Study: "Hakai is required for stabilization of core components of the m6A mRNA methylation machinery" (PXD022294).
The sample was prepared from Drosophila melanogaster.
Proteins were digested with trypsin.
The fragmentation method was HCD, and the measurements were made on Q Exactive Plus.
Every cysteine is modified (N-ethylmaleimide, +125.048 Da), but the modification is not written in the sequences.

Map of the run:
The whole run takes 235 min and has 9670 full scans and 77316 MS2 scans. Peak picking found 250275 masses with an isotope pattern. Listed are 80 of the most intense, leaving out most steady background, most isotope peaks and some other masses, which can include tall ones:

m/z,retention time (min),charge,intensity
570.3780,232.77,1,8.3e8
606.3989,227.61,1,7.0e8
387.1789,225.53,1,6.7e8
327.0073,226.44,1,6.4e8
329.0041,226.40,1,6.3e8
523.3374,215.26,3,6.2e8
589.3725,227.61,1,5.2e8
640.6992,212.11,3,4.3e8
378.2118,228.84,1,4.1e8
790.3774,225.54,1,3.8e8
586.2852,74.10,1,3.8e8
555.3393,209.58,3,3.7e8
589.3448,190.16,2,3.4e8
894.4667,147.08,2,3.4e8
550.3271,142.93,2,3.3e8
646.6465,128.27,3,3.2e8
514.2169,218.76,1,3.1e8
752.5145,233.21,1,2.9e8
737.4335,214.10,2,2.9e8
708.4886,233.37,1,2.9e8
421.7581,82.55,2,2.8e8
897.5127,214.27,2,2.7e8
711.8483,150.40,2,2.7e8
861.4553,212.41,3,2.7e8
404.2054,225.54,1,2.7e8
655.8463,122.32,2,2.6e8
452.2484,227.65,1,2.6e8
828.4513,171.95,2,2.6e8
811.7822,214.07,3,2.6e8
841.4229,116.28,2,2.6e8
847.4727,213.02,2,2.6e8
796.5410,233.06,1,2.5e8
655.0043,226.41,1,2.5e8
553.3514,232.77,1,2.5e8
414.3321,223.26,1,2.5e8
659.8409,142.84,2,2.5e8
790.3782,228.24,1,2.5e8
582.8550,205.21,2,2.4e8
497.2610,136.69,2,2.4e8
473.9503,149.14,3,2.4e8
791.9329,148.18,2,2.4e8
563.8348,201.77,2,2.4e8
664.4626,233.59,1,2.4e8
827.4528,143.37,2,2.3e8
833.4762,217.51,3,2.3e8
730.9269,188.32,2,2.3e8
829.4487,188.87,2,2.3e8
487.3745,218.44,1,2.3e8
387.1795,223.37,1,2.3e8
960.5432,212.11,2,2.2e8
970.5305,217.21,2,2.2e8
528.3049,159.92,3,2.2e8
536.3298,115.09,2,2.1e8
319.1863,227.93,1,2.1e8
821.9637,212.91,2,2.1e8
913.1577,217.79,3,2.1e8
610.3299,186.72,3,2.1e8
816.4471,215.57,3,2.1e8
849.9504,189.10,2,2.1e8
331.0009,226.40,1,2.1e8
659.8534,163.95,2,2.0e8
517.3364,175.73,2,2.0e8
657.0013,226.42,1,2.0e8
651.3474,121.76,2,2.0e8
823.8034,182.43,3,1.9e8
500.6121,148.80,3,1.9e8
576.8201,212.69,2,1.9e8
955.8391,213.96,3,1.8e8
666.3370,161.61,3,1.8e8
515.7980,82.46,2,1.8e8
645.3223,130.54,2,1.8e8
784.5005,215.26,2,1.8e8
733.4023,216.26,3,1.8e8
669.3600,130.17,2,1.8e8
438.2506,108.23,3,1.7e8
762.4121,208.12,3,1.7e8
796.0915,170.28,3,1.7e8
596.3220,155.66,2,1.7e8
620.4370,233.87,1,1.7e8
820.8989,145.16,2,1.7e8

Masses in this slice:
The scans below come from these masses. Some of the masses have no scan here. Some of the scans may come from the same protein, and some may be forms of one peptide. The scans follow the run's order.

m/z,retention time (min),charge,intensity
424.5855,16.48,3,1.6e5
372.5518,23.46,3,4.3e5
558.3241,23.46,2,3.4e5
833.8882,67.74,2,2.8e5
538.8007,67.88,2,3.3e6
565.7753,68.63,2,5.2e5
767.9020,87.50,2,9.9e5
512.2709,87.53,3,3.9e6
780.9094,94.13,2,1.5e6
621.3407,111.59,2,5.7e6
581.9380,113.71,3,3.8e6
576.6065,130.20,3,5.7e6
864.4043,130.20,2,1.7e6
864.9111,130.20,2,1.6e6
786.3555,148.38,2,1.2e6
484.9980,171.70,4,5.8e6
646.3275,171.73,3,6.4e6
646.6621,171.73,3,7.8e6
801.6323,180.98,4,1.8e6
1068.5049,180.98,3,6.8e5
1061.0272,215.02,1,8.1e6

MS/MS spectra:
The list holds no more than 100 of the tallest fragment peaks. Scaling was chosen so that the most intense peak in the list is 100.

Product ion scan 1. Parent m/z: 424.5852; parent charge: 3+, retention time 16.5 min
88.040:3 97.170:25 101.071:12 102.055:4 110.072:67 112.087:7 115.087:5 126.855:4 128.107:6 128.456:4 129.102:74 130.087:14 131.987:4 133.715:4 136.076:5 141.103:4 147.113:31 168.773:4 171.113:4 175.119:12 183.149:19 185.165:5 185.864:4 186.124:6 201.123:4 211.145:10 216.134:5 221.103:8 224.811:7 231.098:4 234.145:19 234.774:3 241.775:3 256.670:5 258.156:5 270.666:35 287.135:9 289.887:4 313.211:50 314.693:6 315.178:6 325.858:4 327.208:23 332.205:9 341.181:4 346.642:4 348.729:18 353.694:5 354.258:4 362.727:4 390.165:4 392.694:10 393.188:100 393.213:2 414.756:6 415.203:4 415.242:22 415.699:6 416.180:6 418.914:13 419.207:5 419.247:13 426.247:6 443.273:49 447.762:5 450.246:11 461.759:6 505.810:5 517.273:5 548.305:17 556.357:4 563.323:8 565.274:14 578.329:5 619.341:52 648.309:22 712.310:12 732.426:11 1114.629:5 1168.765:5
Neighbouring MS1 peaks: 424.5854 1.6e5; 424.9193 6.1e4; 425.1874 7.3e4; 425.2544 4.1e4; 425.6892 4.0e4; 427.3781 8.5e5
Peptide candidates:
#1 RTGKPIASQVSK, near certain
Fragment assignments: 147.113 y1, 234.145 y2, 548.305 y5, 619.341 y6, 732.426 y7, 415.242 y8²⁺, 258.156 b2, 315.178 b3, 443.273 b4, 270.666 b5²⁺, 327.208 b6²⁺, 362.727 b7²⁺, 563.323 b11²⁺, 129.102 y1-H2O, 130.087 y1-NH3, 216.134 y2-H2O, 426.247 b4-NH3, 461.759 b9-NH3²⁺, 418.914 p-NH3³⁺, 287.135 int ASQ, 101.071 Imm-Q, 112.087 Imm-R-NH3, 419.247 p-NH3³⁺+i

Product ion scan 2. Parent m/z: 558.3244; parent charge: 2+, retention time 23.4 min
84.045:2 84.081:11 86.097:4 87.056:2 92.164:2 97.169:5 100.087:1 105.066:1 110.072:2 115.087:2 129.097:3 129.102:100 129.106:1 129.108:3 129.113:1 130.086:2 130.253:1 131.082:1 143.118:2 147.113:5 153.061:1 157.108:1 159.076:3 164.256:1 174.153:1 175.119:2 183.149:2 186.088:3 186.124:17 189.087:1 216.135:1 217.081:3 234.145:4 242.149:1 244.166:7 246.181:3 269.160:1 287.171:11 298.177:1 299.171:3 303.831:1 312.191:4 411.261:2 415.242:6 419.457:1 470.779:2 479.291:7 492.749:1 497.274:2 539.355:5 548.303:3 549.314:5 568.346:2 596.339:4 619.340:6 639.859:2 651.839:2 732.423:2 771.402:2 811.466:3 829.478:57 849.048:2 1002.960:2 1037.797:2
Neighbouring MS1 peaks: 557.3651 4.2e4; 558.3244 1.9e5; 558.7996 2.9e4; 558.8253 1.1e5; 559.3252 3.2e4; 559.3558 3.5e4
Relative to scan 1, this peptide measures about 156.10 Da lighter. Shared peaks include scan 1's y1, y2, y5, y6, y7 and y8²⁺. Moved by the same mass: scan 1's b3 to 159.076 (b2 here), b4 to 287.171 (b3 here).
Peptide candidates:
#1 TGKPIASQVSK, near certain
Fragment assignments: 147.113 y1, 234.145 y2, 548.303 y5, 619.340 y6, 732.423 y7, 829.478 y8, 415.242 y8²⁺, 479.291 y9²⁺, 159.076 b2, 287.171 b3, 568.346 b6, 129.102 y1-H2O, 130.086 y1-NH3, 216.135 y2-H2O, 811.466 y8-H2O, 470.779 y9-NH3²⁺, 269.160 b3-H2O, 131.082 a2, 549.314 p-H2O²⁺, 497.274 int PIASQ, 596.339 int PIASQV, 84.045 Imm-Q-NH3, 84.081 Imm-K-NH3, 86.097 Imm-L/I

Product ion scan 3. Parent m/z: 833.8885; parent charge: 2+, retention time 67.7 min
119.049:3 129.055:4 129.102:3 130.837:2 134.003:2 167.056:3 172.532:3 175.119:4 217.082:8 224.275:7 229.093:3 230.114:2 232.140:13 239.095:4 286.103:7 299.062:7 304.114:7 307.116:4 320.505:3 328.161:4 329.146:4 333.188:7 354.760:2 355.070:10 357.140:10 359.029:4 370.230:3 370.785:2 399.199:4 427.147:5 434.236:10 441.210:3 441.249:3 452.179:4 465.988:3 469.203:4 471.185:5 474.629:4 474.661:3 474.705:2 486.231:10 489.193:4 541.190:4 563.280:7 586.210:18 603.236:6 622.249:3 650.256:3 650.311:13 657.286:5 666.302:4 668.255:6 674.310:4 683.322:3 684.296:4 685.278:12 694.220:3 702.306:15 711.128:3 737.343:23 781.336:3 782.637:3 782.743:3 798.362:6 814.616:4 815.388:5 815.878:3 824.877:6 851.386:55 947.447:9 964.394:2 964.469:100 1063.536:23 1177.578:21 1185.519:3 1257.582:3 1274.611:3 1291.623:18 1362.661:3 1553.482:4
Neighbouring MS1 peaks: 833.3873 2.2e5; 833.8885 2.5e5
Peptide candidates:
#1 TDSANNVLNSSETTGR isolated at M+1, near certain
Fragment assignments: 175.119 y1, 232.140 y2, 333.188 y3, 434.236 y4, 563.280 y5, 650.311 y6, 737.343 y7, 851.386 y8, 964.469 y9, 1063.536 y10, 1177.578 y11, 1291.623 y12, 1362.661 y13, 217.082 b2, 304.114 b3, 489.193 b5, 603.236 b6, 702.306 b7, 815.388 b8, 947.447 y9-NH3, 286.103 b3-H2O, 357.140 b4-H2O, 471.185 b5-H2O, 586.210 b6-NH3, 684.296 b7-H2O, 685.278 b7-NH3, 798.362 b8-NH3, 674.310 a7, 824.877 p-NH3²⁺, 229.093 int NN, 328.161 int NNV, 399.199 int ANNV

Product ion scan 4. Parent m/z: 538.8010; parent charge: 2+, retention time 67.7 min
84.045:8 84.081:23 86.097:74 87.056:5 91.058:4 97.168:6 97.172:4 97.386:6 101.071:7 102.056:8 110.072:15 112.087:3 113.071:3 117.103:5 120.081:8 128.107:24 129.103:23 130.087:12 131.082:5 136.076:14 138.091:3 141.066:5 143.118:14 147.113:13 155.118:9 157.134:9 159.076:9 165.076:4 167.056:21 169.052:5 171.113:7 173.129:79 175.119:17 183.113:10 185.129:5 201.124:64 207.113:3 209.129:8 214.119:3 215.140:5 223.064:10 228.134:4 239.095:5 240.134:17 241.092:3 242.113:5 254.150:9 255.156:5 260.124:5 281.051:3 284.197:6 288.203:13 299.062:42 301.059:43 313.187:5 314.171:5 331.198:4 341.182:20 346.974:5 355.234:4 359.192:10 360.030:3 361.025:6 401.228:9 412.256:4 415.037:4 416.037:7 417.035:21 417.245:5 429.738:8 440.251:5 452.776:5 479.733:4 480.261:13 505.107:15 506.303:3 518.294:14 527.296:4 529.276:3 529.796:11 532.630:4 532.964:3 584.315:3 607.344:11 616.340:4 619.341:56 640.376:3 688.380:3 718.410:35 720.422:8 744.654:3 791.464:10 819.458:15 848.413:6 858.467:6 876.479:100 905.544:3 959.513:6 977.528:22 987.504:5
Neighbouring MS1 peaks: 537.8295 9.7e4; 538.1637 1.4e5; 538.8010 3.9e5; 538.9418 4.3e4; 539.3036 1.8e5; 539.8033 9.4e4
Peptide candidates:
#1 VTGTVTTELR, near certain
Fragment assignments: 175.119 y1, 288.203 y2, 417.245 y3, 518.294 y4, 619.341 y5, 718.410 y6, 819.458 y7, 876.479 y8, 977.528 y9, 201.124 b2, 359.192 b4, 401.228 y7-H2O²⁺, 858.467 y8-H2O, 429.738 y8-H2O²⁺, 959.513 y9-H2O, 480.261 y9-H2O²⁺, 183.113 b2-H2O, 240.134 b3-H2O, 341.182 b4-H2O, 440.251 b5-H2O, 173.129 a2, 331.198 a4, 529.796 p-H2O²⁺, 131.082 int TG-CO, 141.066 int TG-H2O, 159.076 int TG, 242.113 int TGT-H2O, 260.124 int TGT, 84.045 Imm-E-H2O, 86.097 Imm-L/I, 102.056 Imm-E, 112.087 Imm-R-NH3

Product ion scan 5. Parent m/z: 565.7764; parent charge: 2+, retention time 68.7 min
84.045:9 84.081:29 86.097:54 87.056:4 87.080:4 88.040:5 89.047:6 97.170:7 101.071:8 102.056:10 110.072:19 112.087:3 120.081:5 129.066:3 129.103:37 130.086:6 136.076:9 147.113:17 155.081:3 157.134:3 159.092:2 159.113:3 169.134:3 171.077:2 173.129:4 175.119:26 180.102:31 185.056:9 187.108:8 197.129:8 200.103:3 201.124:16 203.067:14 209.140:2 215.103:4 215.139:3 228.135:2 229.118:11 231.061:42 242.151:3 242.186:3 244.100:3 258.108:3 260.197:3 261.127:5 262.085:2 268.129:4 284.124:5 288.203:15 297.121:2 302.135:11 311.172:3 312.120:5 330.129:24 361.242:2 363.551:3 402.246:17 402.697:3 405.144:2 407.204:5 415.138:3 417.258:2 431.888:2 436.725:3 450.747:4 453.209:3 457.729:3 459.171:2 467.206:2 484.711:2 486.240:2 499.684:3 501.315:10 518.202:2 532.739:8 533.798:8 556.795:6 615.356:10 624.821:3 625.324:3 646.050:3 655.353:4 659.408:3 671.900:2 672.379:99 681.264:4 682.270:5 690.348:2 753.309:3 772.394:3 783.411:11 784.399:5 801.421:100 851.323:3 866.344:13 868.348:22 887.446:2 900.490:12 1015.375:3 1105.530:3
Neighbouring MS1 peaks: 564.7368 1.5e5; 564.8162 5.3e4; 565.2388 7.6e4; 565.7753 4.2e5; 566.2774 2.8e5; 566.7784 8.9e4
Peptide candidates:
#1 DDVEGNVNLR, near certain
Fragment assignments: 175.119 y1, 288.203 y2, 402.246 y3, 501.315 y4, 615.356 y5, 672.379 y6, 801.421 y7, 900.490 y8, 450.747 y8²⁺, 231.061 b2, 330.129 b3, 459.171 b4, 655.353 y6-NH3, 783.411 y7-H2O, 784.399 y7-NH3, 312.120 b3-H2O, 88.040 a1, 203.067 a2, 302.135 a3, 187.108 int DV-CO, 201.124 int VE-CO, 215.103 int DV, 228.135 int NL, 229.118 int VE, 84.045 Imm-E-H2O, 86.097 Imm-L/I, 87.056 Imm-N, 102.056 Imm-E, 112.087 Imm-R-NH3

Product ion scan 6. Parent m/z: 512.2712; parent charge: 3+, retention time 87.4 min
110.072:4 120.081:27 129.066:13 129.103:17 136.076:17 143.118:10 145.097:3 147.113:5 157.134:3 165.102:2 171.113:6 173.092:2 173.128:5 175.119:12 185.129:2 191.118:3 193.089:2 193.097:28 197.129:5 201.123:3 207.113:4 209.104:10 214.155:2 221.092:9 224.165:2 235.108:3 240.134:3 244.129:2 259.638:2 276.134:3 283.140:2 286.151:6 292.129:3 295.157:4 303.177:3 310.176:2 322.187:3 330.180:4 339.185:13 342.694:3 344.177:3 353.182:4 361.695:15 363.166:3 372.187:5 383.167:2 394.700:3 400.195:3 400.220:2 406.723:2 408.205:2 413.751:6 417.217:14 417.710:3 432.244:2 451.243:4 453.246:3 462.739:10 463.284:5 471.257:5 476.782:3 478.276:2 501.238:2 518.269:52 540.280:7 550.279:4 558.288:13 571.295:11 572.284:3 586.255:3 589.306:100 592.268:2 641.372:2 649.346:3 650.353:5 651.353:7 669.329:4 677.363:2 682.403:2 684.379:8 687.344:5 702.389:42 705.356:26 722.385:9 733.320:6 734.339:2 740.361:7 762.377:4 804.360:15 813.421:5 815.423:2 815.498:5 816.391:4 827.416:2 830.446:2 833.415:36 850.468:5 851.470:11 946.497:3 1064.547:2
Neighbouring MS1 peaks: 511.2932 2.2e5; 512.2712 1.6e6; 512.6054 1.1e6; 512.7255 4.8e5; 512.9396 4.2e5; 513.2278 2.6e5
Peptide candidates:
#1 AGDKVSFQIATNQR, near certain
Fragment assignments: 175.119 y1, 303.177 y2, 417.217 y3, 518.269 y4, 259.638 y4²⁺, 589.306 y5, 295.157 y5²⁺, 702.389 y6, 830.446 y7, 1064.547 y9, 129.066 b2, 372.187 b4, 471.257 b5, 558.288 b6, 705.356 b7, 353.182 b7²⁺, 833.415 b8, 946.497 b9, 286.151 y2-NH3, 400.195 y3-NH3, 501.238 y4-NH3, 571.295 y5-H2O, 572.284 y5-NH3, 684.379 y6-H2O, 342.694 y6-H2O²⁺, 813.421 y7-NH3, 406.723 y7-H2O²⁺, 453.246 b5-H2O, 540.280 b6-H2O, 687.344 b7-H2O, 344.177 b7-H2O²⁺, 816.391 b8-NH3, 408.205 b8-H2O²⁺, 677.363 a7, 145.097 int AT-CO, 157.134 int IA-CO, 173.092 int AT, 185.129 int IA, 207.113 int SF-CO, 235.108 int SF, 244.129 int DK, 276.134 int FQ, 363.166 int SFQ, 400.220 int GDKV, 120.081 Imm-F
Looks chimeric with: GYAFM(ox)EYK/2 at m/z 512.73, with 147.113 y1, 221.092 b2, 292.129 b3, 310.176 y2, 586.255 y4, 733.320 y5, 804.360 y6

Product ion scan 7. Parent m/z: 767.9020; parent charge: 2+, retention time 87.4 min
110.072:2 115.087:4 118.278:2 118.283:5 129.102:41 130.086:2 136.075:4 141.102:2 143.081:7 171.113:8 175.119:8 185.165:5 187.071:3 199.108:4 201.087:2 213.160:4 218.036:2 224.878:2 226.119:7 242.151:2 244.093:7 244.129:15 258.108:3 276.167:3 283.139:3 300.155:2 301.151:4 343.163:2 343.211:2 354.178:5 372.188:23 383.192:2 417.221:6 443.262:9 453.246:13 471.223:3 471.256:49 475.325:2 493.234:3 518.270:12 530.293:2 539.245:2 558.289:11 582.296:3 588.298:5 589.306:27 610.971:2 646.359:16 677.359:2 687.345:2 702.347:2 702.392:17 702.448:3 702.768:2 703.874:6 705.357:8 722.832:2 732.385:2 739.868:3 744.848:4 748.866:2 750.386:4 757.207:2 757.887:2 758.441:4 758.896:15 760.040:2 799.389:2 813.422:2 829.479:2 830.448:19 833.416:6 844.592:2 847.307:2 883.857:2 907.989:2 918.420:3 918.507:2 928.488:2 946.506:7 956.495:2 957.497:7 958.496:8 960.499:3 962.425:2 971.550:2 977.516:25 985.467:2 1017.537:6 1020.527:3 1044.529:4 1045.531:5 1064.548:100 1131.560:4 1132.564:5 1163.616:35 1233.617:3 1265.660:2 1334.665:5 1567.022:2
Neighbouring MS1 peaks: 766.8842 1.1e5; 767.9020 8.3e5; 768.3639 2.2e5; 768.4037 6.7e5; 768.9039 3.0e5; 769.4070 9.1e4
Same neutral mass as scan 6, at another charge and at about the same time. The peaks in common include scan 6's b9, y1, y3, y4, y5, y6, y7 and y9.
Peptide candidates:
#1 AGDKVSFQIATNQR, near certain
Fragment assignments: 175.119 y1, 417.221 y3, 518.270 y4, 589.306 y5, 702.392 y6, 830.448 y7, 977.516 y8, 1064.548 y9, 1163.616 y10, 646.359 y11²⁺, 703.874 y12²⁺, 732.385 y13²⁺, 244.093 b3, 372.188 b4, 471.256 b5, 558.289 b6, 705.357 b7, 833.416 b8, 946.506 b9, 1017.537 b10, 813.422 y7-NH3, 960.499 y8-NH3, 354.178 b4-H2O, 453.246 b5-H2O, 687.345 b7-H2O, 928.488 b9-H2O, 443.262 a5, 530.293 a6, 677.359 a7, 918.507 a9, 758.896 p-H2O²⁺, 242.151 int QI, 244.129 int DK, 301.151 int GDK

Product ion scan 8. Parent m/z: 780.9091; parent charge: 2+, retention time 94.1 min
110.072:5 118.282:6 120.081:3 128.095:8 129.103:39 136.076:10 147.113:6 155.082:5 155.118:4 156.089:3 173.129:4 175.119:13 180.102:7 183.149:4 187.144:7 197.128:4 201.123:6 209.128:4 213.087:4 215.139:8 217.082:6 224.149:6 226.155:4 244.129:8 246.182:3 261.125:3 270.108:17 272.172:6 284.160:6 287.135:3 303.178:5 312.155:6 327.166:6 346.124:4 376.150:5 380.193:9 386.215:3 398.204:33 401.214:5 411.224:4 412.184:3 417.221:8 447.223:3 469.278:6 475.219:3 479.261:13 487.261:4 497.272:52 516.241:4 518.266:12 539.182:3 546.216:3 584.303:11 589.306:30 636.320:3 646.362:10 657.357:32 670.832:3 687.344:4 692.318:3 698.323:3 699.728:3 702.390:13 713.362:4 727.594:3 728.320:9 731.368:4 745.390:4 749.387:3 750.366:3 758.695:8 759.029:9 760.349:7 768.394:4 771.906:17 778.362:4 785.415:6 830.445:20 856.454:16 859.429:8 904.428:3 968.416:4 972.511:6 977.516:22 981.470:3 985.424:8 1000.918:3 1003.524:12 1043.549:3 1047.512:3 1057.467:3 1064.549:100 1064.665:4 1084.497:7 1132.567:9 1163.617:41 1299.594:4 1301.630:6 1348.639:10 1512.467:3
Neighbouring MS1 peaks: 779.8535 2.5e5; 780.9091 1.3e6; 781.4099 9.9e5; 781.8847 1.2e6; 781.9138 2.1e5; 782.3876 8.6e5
Against scan 6, the neutral mass is about 26.01 Da heavier. The peaks in common include scan 6's y1, y2, y3, y4, y5, y6, y7 and y9. Moved by the same mass: scan 6's b2 to 155.082, b4 to 398.204, b5 to 497.272, b6 to 584.303, b7 to 731.368.
Peptide candidates:
#1 (+26)-AGDKVSFQIATNQR, likely
Fragment assignments: 175.119 y1, 303.178 y2, 417.221 y3, 518.266 y4, 589.306 y5, 702.390 y6, 830.445 y7, 977.516 y8, 1064.549 y9, 1163.617 y10, 646.362 y11²⁺, 155.082 b2, 270.108 b3, 398.204 b4, 497.272 b5, 584.303 b6, 731.368 b7, 859.429 b8, 972.511 b9, 1043.549 b10, 1047.512 y9-NH3, 380.193 b4-H2O, 479.261 b5-H2O, 713.362 b7-H2O, 469.278 a5, 771.906 p-H2O²⁺, 244.129 int DK, 287.135 int ATN, 120.081 Imm-F

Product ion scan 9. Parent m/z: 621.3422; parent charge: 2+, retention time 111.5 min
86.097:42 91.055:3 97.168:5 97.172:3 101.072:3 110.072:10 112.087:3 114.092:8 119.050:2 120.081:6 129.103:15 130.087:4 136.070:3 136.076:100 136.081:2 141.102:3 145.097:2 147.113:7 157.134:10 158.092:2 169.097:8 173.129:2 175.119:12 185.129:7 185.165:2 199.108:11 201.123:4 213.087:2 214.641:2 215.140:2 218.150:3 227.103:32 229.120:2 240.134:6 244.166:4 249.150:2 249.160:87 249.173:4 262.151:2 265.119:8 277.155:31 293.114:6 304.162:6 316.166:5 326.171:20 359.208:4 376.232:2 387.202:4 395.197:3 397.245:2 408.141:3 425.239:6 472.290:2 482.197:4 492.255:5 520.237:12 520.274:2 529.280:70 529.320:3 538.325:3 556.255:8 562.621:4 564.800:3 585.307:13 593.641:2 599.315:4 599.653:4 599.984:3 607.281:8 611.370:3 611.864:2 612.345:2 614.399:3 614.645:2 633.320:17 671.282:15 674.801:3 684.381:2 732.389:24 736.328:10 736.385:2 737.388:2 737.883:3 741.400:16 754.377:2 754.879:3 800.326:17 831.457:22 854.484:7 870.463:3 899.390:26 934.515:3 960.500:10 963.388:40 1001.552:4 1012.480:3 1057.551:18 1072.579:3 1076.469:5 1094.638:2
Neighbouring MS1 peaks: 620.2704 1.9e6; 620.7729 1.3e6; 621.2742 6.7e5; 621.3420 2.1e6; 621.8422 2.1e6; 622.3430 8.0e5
Peptide candidates:
#1 IAPEVVLSEER, near certain
Fragment assignments: 175.119 y1, 304.162 y2, 520.237 y4, 633.320 y5, 732.389 y6, 831.457 y7, 960.500 y8, 1057.551 y9, 529.280 y9²⁺, 564.800 y10²⁺, 185.129 b2, 158.092 y1-NH3, 520.274 y9-H2O²⁺, 157.134 a2, 326.171 int PEV, 425.239 int PEVV, 538.325 int PEVVL, 86.097 Imm-L/I, 112.087 Imm-R-NH3

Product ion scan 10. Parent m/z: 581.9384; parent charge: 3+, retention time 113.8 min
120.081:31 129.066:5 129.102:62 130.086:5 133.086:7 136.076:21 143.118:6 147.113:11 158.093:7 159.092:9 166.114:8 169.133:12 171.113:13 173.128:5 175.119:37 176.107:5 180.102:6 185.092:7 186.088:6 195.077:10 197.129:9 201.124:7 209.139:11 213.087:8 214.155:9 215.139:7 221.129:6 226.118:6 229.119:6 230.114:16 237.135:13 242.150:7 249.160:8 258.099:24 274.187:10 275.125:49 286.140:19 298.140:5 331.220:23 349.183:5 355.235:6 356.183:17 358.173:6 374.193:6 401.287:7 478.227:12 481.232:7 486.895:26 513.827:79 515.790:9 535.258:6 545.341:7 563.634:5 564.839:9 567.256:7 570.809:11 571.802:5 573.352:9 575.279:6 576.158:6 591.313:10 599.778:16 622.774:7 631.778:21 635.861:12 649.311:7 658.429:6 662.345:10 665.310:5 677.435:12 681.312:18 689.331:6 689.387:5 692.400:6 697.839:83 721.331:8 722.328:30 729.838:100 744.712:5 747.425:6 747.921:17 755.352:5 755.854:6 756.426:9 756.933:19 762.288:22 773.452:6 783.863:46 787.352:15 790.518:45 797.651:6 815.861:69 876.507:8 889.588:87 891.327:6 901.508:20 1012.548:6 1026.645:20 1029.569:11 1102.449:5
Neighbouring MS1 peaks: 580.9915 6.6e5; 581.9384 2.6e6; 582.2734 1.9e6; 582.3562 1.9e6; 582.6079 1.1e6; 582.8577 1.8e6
Peptide candidates:
#1 IGDPVEFEM(ox)TYDRR, near certain
Fragment assignments: 175.119 y1, 331.220 y2, 166.114 y2²⁺, 567.256 y8²⁺, 631.778 y9²⁺, 681.312 y10²⁺, 729.838 y11²⁺, 486.895 y11³⁺, 787.352 y12²⁺, 815.861 y13²⁺, 171.113 b2, 286.140 b3, 158.093 y1-NH3, 535.258 y8-CH4SO²⁺, 599.778 y9-CH4SO²⁺, 622.774 y9-H2O²⁺, 649.311 y10-CH4SO²⁺, 697.839 y11-CH4SO²⁺, 721.331 y11-NH3²⁺, 755.352 y12-CH4SO²⁺, 783.863 y13-CH4SO²⁺, 143.118 a2, 120.081 Imm-F, 136.076 Imm-Y, 755.854 y12-CH4SO²⁺+i
Looks chimeric with: CRDFDEKGYCVR/3 at m/z 580.92, with 274.187 y2, 665.310 y4, 722.328 y5, 762.288 b5, 891.327 b6

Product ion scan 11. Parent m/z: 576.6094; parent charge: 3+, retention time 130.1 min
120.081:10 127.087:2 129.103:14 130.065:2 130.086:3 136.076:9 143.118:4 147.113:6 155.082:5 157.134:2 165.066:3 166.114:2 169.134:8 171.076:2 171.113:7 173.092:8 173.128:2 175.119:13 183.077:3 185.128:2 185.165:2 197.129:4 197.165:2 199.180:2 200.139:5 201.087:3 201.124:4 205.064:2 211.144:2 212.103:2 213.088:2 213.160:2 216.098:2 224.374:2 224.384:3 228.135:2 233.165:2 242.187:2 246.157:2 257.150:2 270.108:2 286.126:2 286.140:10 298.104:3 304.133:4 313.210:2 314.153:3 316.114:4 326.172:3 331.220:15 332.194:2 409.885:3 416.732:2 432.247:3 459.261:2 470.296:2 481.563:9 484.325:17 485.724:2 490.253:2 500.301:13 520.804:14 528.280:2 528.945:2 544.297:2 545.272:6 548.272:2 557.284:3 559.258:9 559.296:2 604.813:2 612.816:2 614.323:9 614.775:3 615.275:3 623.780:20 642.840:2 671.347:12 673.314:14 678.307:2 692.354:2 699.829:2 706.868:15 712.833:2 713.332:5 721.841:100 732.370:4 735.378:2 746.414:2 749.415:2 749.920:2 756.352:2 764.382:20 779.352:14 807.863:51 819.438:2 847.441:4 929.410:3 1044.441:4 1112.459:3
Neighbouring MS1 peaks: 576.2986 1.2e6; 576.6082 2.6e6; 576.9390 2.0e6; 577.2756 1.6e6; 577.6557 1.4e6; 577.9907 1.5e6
Relative to scan 10, the neutral mass is about 15.99 Da lighter. Recurring here: that scan's b2, b3, y1, y2 and y2²⁺. Moved by the same mass, divided by the ion's charge: scan 10's y8²⁺ to 559.258, y9²⁺ to 623.780, y10²⁺ to 673.314, y11²⁺ to 721.841, y11³⁺ to 481.563.
Peptide candidates:
#1 IGDPVEFEMTYDRR, near certain
Fragment assignments: 175.119 y1, 331.220 y2, 166.114 y2²⁺, 485.724 y7²⁺, 559.258 y8²⁺, 623.780 y9²⁺, 673.314 y10²⁺, 721.841 y11²⁺, 481.563 y11³⁺, 779.352 y12²⁺, 807.863 y13²⁺, 171.113 b2, 286.140 b3, 313.210 y2-H2O, 692.354 y5-H2O, 614.775 y9-H2O²⁺, 712.833 y11-H2O²⁺, 713.332 y11-NH3²⁺, 143.118 a2, 169.134 int PV-CO, 197.129 int PV, 213.088 int DP, 270.108 int GDP, 326.172 int PVE, 120.081 Imm-F, 136.076 Imm-Y, 615.275 y9-H2O²⁺+i

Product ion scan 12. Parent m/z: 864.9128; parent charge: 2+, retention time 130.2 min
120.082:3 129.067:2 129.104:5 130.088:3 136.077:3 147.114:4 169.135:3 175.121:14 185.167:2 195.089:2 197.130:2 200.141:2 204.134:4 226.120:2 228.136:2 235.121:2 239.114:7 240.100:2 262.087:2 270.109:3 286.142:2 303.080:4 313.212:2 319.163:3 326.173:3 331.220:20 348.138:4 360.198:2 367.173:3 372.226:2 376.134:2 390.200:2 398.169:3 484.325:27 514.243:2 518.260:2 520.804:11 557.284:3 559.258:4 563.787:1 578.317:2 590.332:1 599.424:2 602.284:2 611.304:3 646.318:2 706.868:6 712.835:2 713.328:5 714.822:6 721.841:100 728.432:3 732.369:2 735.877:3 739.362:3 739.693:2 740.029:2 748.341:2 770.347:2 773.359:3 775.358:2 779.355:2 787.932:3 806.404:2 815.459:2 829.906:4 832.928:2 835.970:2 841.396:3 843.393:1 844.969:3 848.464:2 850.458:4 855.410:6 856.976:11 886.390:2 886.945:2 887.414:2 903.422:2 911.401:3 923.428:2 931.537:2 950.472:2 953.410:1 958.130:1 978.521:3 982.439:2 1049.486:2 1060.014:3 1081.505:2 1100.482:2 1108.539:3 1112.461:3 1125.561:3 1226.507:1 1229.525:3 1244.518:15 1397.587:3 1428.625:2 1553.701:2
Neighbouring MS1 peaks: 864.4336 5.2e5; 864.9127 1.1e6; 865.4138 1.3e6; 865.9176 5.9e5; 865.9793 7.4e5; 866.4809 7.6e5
Peptide candidates:
#1 IGDPVEFEMTYDRR isolated at M+1, toss-up
Fragment assignments: 175.121 y1, 331.220 y2, 841.396 y6, 559.258 y8²⁺, 721.841 y11²⁺, 779.355 y12²⁺, 286.142 b3, 611.304 b6, 887.414 b8, 1397.587 b12, 1553.701 b13, 313.212 y2-H2O, 953.410 y7-NH3, 1100.482 y8-NH3, 1229.525 y9-NH3, 712.835 y11-H2O²⁺, 713.328 y11-NH3²⁺, 770.347 y12-H2O²⁺, 855.410 p-H2O²⁺, 169.135 int PV-CO, 197.130 int PV, 270.109 int GDP, 326.173 int PVE, 602.284 int PVEFE, 120.082 Imm-F, 136.077 Imm-Y

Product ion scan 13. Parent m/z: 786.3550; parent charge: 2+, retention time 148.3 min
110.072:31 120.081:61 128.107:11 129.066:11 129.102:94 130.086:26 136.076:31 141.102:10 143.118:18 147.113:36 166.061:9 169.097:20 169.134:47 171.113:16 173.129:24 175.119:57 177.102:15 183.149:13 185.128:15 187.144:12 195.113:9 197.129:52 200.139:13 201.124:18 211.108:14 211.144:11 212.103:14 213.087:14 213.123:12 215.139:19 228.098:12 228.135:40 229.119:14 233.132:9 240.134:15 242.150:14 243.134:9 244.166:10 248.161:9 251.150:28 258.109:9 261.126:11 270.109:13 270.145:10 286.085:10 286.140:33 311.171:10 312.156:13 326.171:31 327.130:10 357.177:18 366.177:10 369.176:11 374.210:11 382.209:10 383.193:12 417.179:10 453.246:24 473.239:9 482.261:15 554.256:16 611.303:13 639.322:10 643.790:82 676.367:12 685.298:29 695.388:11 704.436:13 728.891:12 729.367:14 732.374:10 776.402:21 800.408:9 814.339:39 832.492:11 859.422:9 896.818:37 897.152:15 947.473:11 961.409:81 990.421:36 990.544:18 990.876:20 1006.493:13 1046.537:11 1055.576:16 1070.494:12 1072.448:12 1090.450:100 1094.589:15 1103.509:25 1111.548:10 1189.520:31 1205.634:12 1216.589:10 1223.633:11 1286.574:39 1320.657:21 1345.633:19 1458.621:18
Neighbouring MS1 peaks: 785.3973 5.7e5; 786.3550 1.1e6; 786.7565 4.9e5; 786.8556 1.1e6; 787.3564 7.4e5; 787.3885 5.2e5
Relative to scan 11, the neutral mass is about 156.11 Da lighter. Shared peaks include that scan's b2, b3 and y1. Shifted by that mass, divided by the ion's charge: that scan's y11²⁺ to 643.790 (y10²⁺ here).
Peptide candidates:
#1 IGDPVEFEMTYDR, near certain
Fragment assignments: 175.119 y1, 554.256 y4, 685.298 y5, 814.339 y6, 961.409 y7, 1090.450 y8, 1189.520 y9, 1286.574 y10, 643.790 y10²⁺, 1458.621 y12, 171.113 b2, 286.140 b3, 383.193 b4, 482.261 b5, 611.303 b6, 1072.448 y8-H2O, 143.118 a2, 270.109 int GDP, 312.156 int DPV, 326.171 int PVE, 369.176 int GDPV, 473.239 int PVEF, 120.081 Imm-F, 136.076 Imm-Y

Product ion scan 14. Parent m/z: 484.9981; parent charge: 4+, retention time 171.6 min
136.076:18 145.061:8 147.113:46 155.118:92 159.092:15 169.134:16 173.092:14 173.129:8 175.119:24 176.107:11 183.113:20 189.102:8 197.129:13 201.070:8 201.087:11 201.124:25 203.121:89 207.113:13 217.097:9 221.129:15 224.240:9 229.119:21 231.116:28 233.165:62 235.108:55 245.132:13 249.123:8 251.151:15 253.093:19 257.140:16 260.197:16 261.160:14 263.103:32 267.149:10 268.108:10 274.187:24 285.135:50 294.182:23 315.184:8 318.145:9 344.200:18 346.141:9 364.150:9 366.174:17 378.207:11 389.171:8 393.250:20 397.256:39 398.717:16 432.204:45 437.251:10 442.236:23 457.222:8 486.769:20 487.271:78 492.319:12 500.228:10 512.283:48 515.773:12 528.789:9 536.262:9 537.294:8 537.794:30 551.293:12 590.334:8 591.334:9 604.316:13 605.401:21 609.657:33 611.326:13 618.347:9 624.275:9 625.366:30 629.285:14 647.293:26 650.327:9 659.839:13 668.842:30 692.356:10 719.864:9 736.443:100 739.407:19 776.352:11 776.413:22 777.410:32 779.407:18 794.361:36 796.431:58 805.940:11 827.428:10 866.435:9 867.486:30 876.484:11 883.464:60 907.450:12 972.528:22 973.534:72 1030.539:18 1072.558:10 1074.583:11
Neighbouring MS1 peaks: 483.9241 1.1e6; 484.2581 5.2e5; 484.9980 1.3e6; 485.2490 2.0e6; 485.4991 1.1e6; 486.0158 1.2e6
Peptide candidates:
#1 LFFHFSQFSGNIDHLK, near certain
Fragment assignments: 147.113 y1, 260.197 y2, 397.256 y3, 512.283 y4, 625.366 y5, 739.407 y6, 796.431 y7, 398.717 y7²⁺, 883.464 y8, 442.236 y8²⁺, 1030.539 y9, 515.773 y9²⁺, 261.160 b2, 692.356 b5, 907.450 b7, 779.407 y7-NH3, 866.435 y8-NH3, 233.165 a2, 366.174 int IDH, 432.204 int FFH, 500.228 int HFSQ

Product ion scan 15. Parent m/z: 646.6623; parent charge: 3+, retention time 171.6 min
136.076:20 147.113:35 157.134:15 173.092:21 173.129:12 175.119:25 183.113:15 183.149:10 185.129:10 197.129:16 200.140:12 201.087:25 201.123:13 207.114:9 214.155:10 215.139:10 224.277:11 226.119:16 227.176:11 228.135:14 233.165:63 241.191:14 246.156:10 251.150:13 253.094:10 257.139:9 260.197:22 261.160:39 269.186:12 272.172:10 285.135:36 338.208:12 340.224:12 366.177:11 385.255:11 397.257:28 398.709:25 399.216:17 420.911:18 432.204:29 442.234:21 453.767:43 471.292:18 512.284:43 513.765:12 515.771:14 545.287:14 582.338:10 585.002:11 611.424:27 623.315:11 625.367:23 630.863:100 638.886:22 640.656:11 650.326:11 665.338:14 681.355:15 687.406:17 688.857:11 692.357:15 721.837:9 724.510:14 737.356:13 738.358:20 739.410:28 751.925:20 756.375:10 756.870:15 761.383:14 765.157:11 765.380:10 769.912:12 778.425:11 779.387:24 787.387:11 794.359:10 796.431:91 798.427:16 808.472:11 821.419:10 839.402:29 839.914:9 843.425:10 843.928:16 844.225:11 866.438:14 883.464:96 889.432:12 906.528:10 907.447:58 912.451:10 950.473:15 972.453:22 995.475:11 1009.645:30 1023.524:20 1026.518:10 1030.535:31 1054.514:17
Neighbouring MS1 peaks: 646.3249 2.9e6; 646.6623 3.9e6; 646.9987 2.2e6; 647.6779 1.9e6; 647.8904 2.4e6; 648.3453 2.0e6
Peptide candidates:
#1 LFFHFSQFSGNIDHLK isolated at M+1, near certain
Fragment assignments: 147.113 y1, 260.197 y2, 397.257 y3, 512.284 y4, 625.367 y5, 739.410 y6, 796.431 y7, 883.464 y8, 442.234 y8²⁺, 1030.535 y9, 515.771 y9²⁺, 623.315 y11²⁺, 765.380 y13²⁺, 912.451 y15²⁺, 261.160 b2, 545.287 b4, 692.357 b5, 779.387 b6, 907.447 b7, 1054.514 b8, 839.402 b14²⁺, 778.425 y7-H2O, 866.438 y8-NH3, 756.375 y13-H2O²⁺, 756.870 y13-NH3²⁺, 761.383 b6-H2O, 889.432 b7-H2O, 233.165 a2, 1026.518 a8, 640.656 p-NH3³⁺, 200.140 int NI-CO, 228.135 int NI, 251.150 int HL, 253.094 int DH, 257.139 int FH-CO, 285.135 int FH, 366.177 int IDH, 432.204 int FFH

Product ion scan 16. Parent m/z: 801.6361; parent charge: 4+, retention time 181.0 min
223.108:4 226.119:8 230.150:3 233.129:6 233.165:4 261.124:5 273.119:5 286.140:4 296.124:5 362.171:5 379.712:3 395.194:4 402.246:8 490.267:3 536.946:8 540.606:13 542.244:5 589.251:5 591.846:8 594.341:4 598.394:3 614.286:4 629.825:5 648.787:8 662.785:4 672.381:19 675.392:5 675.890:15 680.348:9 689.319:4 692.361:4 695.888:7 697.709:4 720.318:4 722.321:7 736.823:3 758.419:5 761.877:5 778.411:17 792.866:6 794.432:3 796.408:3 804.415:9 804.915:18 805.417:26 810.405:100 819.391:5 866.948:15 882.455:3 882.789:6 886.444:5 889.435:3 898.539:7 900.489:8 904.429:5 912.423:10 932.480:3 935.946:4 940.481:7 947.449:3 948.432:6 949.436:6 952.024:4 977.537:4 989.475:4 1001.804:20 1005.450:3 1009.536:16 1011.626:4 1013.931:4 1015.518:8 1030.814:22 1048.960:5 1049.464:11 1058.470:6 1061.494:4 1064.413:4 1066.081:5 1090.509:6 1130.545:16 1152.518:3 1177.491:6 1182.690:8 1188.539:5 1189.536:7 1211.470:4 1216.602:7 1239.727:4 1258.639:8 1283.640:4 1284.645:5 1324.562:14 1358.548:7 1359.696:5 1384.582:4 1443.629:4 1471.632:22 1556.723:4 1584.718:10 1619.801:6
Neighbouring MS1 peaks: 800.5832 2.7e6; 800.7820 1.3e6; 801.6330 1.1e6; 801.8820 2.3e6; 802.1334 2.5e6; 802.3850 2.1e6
Compared with scan 5, this peptide measures about 2072.98 Da heavier. Recurring here: that scan's y3, y6 and y8.
Peptide candidates:
#1 ISYENRGECFFLPYTKDDVEGNVNLR, near certain
Fragment assignments: 402.246 y3, 672.381 y6, 900.489 y8, 1015.518 y9, 1130.545 y10, 1258.639 y11, 629.825 y11²⁺, 1359.696 y12, 680.348 y12²⁺, 761.877 y13²⁺, 1619.801 y14, 810.405 y14²⁺, 540.606 y14³⁺, 866.948 y15²⁺, 940.481 y16²⁺, 904.429 y22³⁺, 947.449 y23³⁺, 1001.804 y24³⁺, 1030.814 y25³⁺, 949.436 b8, 1177.491 b9, 589.251 b9²⁺, 1324.562 b10, 662.785 b10²⁺, 1471.632 b11, 1584.718 b12, 792.866 b12²⁺, 1152.518 b18²⁺, 1443.629 a11, 1556.723 a12, 230.150 int TK, 233.129 int PY-CO, 261.124 int PY, 286.140 int VEG, 362.171 int PYT, 490.267 int PYTK, 720.318 int PYTKDD

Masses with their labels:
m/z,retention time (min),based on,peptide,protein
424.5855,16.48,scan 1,RTGKPIASQVSK,Unr
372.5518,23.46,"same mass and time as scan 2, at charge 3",TGKPIASQVSK,Unr
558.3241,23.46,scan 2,TGKPIASQVSK,Unr
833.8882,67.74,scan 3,TDSANNVLNSSETTGR isolated at M+1,Unr
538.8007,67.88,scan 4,VTGTVTTELR,Unr
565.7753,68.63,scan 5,DDVEGNVNLR,Unr
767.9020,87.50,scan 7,AGDKVSFQIATNQR,Unr
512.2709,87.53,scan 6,AGDKVSFQIATNQR,Unr
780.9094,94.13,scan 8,(+26)-AGDKVSFQIATNQR (uncertain),"Unr, if the peptide is right"
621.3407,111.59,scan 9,IAPEVVLSEER,Unr
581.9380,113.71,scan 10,IGDPVEFEM(ox)TYDRR,Unr
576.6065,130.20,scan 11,IGDPVEFEMTYDRR,Unr
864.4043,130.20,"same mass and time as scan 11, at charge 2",IGDPVEFEMTYDRR,Unr
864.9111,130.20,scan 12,IGDPVEFEMTYDRR isolated at M+1 (uncertain),"Unr, if the peptide is right"
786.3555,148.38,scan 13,IGDPVEFEMTYDR,Unr
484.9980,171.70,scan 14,LFFHFSQFSGNIDHLK,Unr
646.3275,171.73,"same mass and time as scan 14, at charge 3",LFFHFSQFSGNIDHLK,Unr
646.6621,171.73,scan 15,LFFHFSQFSGNIDHLK isolated at M+1,Unr
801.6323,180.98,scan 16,ISYENRGECFFLPYTKDDVEGNVNLR,Unr
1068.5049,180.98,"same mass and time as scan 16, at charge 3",ISYENRGECFFLPYTKDDVEGNVNLR,Unr
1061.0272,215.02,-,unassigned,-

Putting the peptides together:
- Scans 1, 2, 3, 4, 5, 6, 7, 9, 10, 11, 13, 14, 15 and 16: 11 peptides of RNA-binding protein Unr (Unr, B7Z0E2). These scans cover residues 210-327 of its 1039 residues. Scans 8 and 12 may belong here too.